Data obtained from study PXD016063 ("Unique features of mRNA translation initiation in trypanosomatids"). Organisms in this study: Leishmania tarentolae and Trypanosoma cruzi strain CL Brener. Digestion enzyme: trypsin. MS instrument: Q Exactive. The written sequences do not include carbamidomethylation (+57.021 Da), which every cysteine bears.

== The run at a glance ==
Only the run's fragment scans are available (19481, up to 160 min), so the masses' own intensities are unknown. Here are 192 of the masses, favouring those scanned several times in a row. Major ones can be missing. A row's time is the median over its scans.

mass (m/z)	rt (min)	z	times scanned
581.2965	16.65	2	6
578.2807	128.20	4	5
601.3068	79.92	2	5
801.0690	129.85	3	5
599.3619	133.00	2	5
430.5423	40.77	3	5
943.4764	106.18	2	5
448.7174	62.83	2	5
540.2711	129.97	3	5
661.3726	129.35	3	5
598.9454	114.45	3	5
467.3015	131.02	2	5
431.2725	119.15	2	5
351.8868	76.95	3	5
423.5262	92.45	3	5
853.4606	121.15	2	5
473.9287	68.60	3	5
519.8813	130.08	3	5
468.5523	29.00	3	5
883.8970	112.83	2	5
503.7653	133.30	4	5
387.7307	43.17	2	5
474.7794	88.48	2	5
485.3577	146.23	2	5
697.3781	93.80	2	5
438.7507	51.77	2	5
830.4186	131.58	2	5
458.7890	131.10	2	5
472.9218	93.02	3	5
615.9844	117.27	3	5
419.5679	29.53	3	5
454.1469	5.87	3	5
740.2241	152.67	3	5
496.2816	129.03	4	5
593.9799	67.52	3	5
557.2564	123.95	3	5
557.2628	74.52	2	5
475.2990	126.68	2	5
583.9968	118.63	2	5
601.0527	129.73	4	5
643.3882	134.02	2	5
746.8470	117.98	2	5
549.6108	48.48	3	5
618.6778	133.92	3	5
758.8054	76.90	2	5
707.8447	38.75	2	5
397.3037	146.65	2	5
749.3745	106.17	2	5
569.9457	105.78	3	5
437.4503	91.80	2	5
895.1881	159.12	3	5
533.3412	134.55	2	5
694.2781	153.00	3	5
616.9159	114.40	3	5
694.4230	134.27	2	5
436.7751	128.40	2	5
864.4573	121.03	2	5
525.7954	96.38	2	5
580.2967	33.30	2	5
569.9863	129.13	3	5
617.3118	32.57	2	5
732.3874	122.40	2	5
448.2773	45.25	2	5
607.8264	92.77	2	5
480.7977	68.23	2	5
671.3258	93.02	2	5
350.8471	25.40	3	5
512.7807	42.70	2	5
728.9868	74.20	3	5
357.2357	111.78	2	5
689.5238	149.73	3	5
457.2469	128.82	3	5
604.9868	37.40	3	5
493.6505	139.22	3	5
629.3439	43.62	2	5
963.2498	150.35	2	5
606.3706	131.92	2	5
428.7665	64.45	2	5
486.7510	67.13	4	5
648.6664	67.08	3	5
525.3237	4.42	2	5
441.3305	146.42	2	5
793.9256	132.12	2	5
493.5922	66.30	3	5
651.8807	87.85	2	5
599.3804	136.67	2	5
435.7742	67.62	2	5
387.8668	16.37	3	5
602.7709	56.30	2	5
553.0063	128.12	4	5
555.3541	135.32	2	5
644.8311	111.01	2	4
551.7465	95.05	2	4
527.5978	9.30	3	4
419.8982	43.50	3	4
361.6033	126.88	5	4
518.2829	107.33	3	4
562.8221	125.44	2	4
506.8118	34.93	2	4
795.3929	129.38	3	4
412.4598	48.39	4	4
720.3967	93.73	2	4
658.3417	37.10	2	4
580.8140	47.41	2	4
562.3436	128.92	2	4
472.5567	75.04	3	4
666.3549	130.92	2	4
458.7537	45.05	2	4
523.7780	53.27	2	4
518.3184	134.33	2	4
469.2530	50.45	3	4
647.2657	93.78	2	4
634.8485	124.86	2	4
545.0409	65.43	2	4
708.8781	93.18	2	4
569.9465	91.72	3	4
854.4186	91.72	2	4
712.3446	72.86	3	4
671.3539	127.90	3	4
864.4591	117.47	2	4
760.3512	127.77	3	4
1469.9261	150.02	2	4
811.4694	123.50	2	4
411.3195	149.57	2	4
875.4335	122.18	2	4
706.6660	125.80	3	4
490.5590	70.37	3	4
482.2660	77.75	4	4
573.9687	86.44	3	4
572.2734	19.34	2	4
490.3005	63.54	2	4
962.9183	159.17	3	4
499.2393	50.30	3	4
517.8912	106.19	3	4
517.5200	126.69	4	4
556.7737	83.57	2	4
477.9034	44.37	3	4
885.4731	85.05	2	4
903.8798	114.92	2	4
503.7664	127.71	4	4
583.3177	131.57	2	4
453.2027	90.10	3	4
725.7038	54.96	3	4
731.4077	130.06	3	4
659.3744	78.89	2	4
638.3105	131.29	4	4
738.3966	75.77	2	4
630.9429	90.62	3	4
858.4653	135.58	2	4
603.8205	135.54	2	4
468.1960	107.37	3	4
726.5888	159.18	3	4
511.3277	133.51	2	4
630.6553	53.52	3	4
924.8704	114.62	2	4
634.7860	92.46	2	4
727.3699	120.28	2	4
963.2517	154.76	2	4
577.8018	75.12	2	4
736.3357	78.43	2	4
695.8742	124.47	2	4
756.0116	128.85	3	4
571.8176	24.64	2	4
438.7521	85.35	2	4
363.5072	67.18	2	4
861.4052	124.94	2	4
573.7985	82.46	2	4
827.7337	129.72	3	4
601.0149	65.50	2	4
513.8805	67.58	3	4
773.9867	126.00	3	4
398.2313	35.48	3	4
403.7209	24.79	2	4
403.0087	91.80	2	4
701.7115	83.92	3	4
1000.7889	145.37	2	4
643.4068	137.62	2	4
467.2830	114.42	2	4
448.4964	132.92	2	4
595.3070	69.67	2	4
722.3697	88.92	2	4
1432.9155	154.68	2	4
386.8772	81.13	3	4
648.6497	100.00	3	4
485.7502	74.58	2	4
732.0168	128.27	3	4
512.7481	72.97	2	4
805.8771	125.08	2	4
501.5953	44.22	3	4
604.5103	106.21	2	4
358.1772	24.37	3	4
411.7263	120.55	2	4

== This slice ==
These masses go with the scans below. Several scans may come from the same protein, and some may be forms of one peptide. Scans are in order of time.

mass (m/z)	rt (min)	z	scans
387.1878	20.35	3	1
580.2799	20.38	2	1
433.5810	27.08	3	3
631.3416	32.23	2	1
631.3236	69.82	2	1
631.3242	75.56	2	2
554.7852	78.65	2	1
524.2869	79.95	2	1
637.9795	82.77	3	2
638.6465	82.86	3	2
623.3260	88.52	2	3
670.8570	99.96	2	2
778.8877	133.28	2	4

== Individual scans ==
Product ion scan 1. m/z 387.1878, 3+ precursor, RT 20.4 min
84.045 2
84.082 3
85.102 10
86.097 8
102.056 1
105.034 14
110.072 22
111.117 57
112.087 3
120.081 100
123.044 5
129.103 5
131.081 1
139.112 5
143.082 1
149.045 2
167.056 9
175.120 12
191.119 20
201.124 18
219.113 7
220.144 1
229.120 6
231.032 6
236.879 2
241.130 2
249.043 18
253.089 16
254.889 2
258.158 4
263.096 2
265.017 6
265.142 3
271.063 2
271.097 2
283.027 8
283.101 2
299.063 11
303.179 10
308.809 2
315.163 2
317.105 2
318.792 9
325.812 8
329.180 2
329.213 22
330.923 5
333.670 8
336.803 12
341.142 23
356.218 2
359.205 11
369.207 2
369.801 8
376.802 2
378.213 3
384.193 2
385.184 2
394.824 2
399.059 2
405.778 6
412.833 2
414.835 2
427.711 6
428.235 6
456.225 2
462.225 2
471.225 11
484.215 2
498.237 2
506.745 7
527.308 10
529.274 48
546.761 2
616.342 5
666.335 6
Assignment: FASSTHPEQR [secure]
Ion assignments:
- 84.045: Imm-E-H2O
- 102.056: Imm-E
- 110.072: Imm-H
- 112.087: Imm-R-NH3
- 120.081: Imm-F
- 175.120: y1
- 191.119: a2
- 219.113: b2
- 265.142: y4²⁺
- 303.179: y2
- 333.670: y5²⁺
- 384.193: y6²⁺
- 427.711: y7²⁺
- 462.225: y8-H2O²⁺
- 471.225: y8²⁺
- 484.215: b9-H2O²⁺
- 498.237: y9-NH3²⁺
- 506.745: y9²⁺
- 529.274: y4
- 666.335: y5

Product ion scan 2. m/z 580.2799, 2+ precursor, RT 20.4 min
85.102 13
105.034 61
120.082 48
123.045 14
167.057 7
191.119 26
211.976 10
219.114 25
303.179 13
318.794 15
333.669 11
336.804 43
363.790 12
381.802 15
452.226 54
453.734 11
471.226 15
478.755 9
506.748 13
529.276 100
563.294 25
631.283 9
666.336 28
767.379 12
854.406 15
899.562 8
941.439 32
Same neutral mass as scan 1, at another charge and at about the same time. Shared peaks include scan 1's b2, y2, y4, y5, y5²⁺, y8²⁺ and y9²⁺.
Assignment: FASSTHPEQR [secure]
Ion assignments:
- 120.082: Imm-F
- 191.119: a2
- 219.114: b2
- 303.179: y2
- 333.669: y5²⁺
- 471.226: y8²⁺
- 506.748: y9²⁺
- 529.276: y4
- 631.283: b6
- 666.336: y5
- 767.379: y6
- 854.406: y7
- 941.439: y8

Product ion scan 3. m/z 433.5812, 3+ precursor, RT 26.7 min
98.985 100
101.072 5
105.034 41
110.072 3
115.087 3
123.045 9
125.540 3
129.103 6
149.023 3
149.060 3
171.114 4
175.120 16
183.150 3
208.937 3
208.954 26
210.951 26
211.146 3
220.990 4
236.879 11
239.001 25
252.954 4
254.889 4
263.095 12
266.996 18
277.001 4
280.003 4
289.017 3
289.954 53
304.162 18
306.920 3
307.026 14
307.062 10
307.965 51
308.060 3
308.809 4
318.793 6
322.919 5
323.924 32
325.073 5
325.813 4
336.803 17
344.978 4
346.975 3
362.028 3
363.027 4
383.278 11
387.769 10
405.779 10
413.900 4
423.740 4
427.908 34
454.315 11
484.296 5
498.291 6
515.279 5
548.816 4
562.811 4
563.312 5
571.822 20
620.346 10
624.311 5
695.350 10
Assignment: RLLAQQREER [secure]
Ion assignments:
- 101.072: Imm-Q
- 175.120: y1
- 304.162: y2
- 383.278: b3
- 427.908: precursor-NH3³⁺
- 454.315: b4
- 498.291: b8²⁺
- 515.279: y8²⁺
- 562.811: b9²⁺
- 563.312: y9-NH3²⁺
- 571.822: y9²⁺

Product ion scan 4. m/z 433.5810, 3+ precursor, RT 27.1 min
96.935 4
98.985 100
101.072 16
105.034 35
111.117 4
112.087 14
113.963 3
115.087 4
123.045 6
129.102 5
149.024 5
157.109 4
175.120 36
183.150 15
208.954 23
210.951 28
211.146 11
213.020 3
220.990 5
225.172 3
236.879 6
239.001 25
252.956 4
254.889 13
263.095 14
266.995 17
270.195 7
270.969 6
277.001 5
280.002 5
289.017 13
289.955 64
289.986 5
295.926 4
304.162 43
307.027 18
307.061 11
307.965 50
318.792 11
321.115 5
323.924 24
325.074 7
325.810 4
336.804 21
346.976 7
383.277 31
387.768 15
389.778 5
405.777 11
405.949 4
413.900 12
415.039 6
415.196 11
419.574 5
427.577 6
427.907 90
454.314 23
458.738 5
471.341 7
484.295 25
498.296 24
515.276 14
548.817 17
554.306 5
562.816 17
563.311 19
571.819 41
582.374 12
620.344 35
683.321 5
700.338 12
The same precursor as scan 3 and at about the same time. The peaks in common include that scan's b3, b4, b8²⁺, b9²⁺, y1, y2, y8²⁺ and y9²⁺.
Assignment: RLLAQQREER [secure]
Ion assignments:
- 101.072: Imm-Q
- 112.087: Imm-R-NH3
- 157.109: y1-H2O
- 175.120: y1
- 270.195: b2
- 304.162: y2
- 383.277: b3
- 415.196: y3-H2O
- 427.577: precursor-H2O³⁺
- 427.907: precursor-NH3³⁺
- 454.314: b4
- 458.738: y7²⁺
- 498.296: b8²⁺
- 515.276: y8²⁺
- 554.306: b9-NH3²⁺
- 562.816: b9²⁺
- 563.311: y9-NH3²⁺
- 571.819: y9²⁺
- 582.374: b5
- 700.338: y5-NH3

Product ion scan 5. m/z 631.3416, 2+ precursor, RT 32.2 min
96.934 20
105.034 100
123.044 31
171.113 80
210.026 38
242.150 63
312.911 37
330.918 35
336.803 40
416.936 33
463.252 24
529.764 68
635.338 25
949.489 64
Assignment: VAAAGSAVTAQSTK [probable]
Ion assignments:
- 171.113: b2
- 242.150: b3
- 463.252: y4
- 635.338: y6
- 949.489: y10

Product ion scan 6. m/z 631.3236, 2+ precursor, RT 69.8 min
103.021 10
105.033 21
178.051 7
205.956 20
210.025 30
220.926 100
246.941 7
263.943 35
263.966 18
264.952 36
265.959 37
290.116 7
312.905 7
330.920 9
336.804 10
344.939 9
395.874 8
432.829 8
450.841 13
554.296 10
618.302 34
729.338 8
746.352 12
Assignment: MGTLLQPM(ox)AQR [probable]
Ion assignments:
- 290.116: b3
- 618.302: y5
- 729.338: y6-NH3
- 746.352: y6

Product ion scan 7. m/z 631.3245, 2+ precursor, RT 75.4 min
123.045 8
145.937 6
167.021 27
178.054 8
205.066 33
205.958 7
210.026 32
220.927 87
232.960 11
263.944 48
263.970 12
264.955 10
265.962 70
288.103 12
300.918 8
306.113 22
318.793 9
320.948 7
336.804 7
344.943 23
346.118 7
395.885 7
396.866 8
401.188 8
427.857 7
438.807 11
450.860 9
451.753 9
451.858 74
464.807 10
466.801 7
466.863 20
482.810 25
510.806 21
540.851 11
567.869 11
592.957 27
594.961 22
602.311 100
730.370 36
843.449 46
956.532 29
Assignment: M(ox)GTLLQPMAQR [secure]
Ion assignments:
- 205.066: b2
- 288.103: b3-H2O
- 306.113: b3
- 401.188: b4-H2O
- 602.311: y5
- 730.370: y6
- 843.449: y7
- 956.532: y8

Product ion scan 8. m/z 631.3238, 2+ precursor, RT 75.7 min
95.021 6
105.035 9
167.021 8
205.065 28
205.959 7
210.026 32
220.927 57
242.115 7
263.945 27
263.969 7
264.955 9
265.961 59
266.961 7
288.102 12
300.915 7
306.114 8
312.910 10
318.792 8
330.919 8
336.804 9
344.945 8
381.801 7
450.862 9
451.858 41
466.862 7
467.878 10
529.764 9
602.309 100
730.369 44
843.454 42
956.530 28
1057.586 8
The same precursor as scan 7 and at about the same time. Recurring here: that scan's b2, b3, y5, y6, y7 and y8.
Assignment: M(ox)GTLLQPMAQR [secure]
Ion assignments:
- 205.065: b2
- 242.115: b3-CH4SO
- 288.102: b3-H2O
- 306.114: b3
- 602.309: y5
- 730.369: y6
- 843.454: y7
- 956.530: y8
- 1057.586: y9

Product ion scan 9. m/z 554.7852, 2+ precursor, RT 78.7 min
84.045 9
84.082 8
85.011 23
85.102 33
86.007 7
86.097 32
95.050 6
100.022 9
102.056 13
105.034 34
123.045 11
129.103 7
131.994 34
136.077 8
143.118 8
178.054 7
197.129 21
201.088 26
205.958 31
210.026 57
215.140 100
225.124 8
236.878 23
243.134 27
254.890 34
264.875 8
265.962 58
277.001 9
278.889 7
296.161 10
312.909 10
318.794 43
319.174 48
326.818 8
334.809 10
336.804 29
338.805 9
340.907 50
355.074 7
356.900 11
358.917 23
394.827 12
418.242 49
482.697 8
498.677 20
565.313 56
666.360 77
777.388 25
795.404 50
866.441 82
Assignment: ELAETFVSGR [secure]
Ion assignments:
- 84.045: Imm-E-H2O
- 86.097: Imm-L/I
- 102.056: a1
- 201.088: AE internal
- 215.140: a2
- 225.124: b2-H2O
- 243.134: b2
- 296.161: b3-H2O
- 319.174: y3
- 418.242: y4
- 565.313: y5
- 666.360: y6
- 777.388: y7-H2O
- 795.404: y7
- 866.441: y8

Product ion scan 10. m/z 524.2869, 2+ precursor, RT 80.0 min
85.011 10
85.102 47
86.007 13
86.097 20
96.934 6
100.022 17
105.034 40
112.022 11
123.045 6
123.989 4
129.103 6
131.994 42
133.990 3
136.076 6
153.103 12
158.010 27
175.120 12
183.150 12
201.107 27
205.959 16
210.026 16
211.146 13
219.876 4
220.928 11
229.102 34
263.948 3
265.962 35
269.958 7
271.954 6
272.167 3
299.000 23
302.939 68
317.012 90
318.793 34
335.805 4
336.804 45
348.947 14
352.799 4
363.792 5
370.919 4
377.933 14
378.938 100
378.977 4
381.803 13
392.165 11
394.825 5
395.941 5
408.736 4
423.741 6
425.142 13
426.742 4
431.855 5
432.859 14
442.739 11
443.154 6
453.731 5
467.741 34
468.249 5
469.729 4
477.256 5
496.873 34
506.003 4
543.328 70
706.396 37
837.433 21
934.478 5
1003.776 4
Assignment: LPMYPATVR [secure]
Ion assignments:
- 86.097: Imm-L/I
- 136.076: Imm-Y
- 175.120: y1
- 183.150: a2
- 211.146: b2
- 272.167: y5²⁺
- 543.328: y5
- 706.396: y6
- 837.433: y7
- 934.478: y8

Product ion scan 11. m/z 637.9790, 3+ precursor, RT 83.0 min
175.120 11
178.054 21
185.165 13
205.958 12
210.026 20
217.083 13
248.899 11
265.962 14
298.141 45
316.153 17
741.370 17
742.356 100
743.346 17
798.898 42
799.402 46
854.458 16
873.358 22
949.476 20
Assignment: DTVISEEFHLHDKEGR [probable]
Ion assignments:
- 175.120: y1
- 217.083: b2
- 298.141: b3-H2O
- 316.153: b3
- 741.370: y6
- 742.356: y12²⁺
- 798.898: y13²⁺
- 799.402: y13²⁺ 13C
- 854.458: y7

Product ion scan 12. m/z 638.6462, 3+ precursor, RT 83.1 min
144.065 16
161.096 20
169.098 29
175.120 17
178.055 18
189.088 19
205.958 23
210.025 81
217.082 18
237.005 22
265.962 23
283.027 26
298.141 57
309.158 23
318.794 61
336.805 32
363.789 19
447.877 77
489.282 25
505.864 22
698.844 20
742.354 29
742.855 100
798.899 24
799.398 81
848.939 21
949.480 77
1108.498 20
Assignment: DTVISEEFHLHDKEGR at M+2 [probable]
Ion assignments:
- 175.120: y1
- 189.088: a2
- 217.082: b2
- 298.141: b3-H2O
- 489.282: y4
- 698.844: y11²⁺
- 742.354: y12²⁺
- 742.855: y12²⁺ 13C
- 798.899: y13²⁺
- 799.398: y13²⁺ 13C

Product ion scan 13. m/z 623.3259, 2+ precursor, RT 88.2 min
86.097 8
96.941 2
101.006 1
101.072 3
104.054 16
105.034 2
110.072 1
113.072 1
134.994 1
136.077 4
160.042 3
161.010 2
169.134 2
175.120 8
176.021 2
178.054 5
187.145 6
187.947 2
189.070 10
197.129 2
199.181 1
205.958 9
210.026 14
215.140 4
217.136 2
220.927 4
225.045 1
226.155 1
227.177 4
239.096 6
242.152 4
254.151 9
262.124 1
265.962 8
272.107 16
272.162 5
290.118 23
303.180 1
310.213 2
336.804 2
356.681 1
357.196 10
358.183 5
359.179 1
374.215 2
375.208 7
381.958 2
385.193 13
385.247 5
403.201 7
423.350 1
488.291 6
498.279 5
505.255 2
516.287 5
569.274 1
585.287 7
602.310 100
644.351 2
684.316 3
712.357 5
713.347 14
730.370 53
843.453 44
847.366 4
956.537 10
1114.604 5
Compared with scan 6, this peptide measures about 16.00 Da lighter. The peaks in common include scan 6's b3. Shifted by that mass: that scan's y5 to 602.310, y6 to 730.370.
Assignment: MGTLLQPMAQR [secure]
Ion assignments:
- 86.097: Imm-L/I
- 101.072: Imm-Q
- 104.054: Imm-M
- 175.120: y1
- 187.145: TL-CO internal
- 189.070: b2
- 197.129: TL-H2O internal
- 199.181: LL-CO internal
- 215.140: TL internal
- 227.177: LL internal
- 242.152: LQ internal
- 254.151: GTL-H2O internal
- 262.124: a3
- 272.107: b3-H2O
- 272.162: GTL internal
- 290.118: b3
- 303.180: y2
- 374.215: y3
- 375.208: a4
- 385.193: b4-H2O
- 385.247: GTLL internal
- 403.201: b4
- 488.291: a5
- 498.279: b5-H2O
- 505.255: y4
- 516.287: b5
- 585.287: y5-NH3
- 602.310: y5
- 644.351: b6
- 713.347: y6-NH3
- 730.370: y6
- 843.453: y7
- 956.537: y8
- 1114.604: y10

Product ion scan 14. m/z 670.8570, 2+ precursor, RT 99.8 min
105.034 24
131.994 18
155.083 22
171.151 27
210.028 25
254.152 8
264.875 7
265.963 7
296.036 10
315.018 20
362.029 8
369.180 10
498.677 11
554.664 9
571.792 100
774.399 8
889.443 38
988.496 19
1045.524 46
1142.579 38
Assignment: VVPGVDEDELLR [probable]
Ion assignments:
- 155.083: PG internal
- 171.151: a2
- 254.152: VPG internal
- 369.180: PGVD internal
- 571.792: y10²⁺
- 774.399: y6
- 889.443: y7
- 988.496: y8
- 1045.524: y9
- 1142.579: y10

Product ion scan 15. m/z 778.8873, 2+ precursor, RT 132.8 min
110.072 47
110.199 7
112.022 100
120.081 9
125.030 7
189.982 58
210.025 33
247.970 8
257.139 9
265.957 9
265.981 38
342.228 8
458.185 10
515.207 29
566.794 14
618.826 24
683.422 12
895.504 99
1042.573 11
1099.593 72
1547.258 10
Assignment: (ac)-MFHGFPDVQIAPR [probable]
Ion assignments:
- 110.072: Imm-H
- 120.081: Imm-F
- 458.185: b3
- 515.207: b4
- 618.826: y11²⁺
- 683.422: y6
- 895.504: y8
- 1042.573: y9
- 1099.593: y10

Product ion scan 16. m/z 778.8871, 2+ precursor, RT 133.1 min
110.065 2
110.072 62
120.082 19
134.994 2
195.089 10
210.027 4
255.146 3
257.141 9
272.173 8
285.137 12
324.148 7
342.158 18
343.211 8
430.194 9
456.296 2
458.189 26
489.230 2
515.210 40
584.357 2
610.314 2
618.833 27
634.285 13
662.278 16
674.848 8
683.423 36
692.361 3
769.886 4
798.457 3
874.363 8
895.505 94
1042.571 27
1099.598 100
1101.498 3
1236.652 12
The same precursor as scan 15 and at about the same time. The peaks in common include scan 15's b3, b4, y6, y8, y9, y10 and y11²⁺.
Assignment: (ac)-MFHGFPDVQIAPR [secure]
Ion assignments:
- 110.072: Imm-H
- 120.082: Imm-F
- 195.089: HG internal
- 255.146: y2-NH3
- 257.141: FH-CO internal
- 272.173: y2
- 285.137: FH internal
- 342.158: FHG internal
- 343.211: y3
- 430.194: a3
- 456.296: y4
- 458.189: b3
- 489.230: FHGF internal
- 515.210: b4
- 584.357: y5
- 610.314: y11-NH3²⁺
- 618.833: y11²⁺
- 634.285: a5
- 662.278: b5
- 683.423: y6
- 692.361: y12²⁺
- 769.886: precursor-H2O²⁺
- 798.457: y7
- 874.363: b7
- 895.505: y8
- 1042.571: y9
- 1099.598: y10
- 1101.498: b9
- 1236.652: y11

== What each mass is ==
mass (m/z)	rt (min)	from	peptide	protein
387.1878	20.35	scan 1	FASSTHPEQR	Uncharacterized protein (Q4DYA0)
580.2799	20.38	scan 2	FASSTHPEQR	Uncharacterized protein (Q4DYA0)
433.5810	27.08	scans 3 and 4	RLLAQQREER	Eukaryotic translation initiation factor 3 subunit h (Q4DSJ1)
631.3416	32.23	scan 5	VAAAGSAVTAQSTK	Uncharacterized protein (Q4DYA0)
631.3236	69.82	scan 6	MGTLLQPM(ox)AQR	Eukaryotic translation initiation factor 3 subunit h (Q4DSJ1)
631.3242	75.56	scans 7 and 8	M(ox)GTLLQPMAQR	Eukaryotic translation initiation factor 3 subunit h (Q4DSJ1)
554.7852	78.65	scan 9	ELAETFVSGR	Uncharacterized protein (Q4DYA0)
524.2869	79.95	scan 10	LPMYPATVR	Uncharacterized protein (Q4DYA0)
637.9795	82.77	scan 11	DTVISEEFHLHDKEGR	Eukaryotic translation initiation factor 3 subunit h (Q4DSJ1)
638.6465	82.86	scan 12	DTVISEEFHLHDKEGR at M+2	Eukaryotic translation initiation factor 3 subunit h (Q4DSJ1)
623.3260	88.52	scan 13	MGTLLQPMAQR	Eukaryotic translation initiation factor 3 subunit h (Q4DSJ1)
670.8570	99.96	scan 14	VVPGVDEDELLR	Uncharacterized protein (Q4DYA0)
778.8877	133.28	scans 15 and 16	(ac)-MFHGFPDVQIAPR	Eukaryotic translation initiation factor 3 subunit h (Q4DSJ1)

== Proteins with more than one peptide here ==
- Scans 1, 2, 5, 9, 10 and 14: 5 peptides of Uncharacterized protein (Tc00.1047053511817.260, Q4DYA0, Trypanosoma cruzi). These scans cover residues 643-656, 962-970, 1084-1105 and 1115-1124 of its 1152 residues.
- Scans 3, 4, 6, 7, 8, 11, 12, 13, 15 and 16: 4 peptides of Eukaryotic translation initiation factor 3 subunit h (Tc00.1047053508543.100, Q4DSJ1, Trypanosoma cruzi). These scans cover residues 1-40 and 103-112 of its 334 residues.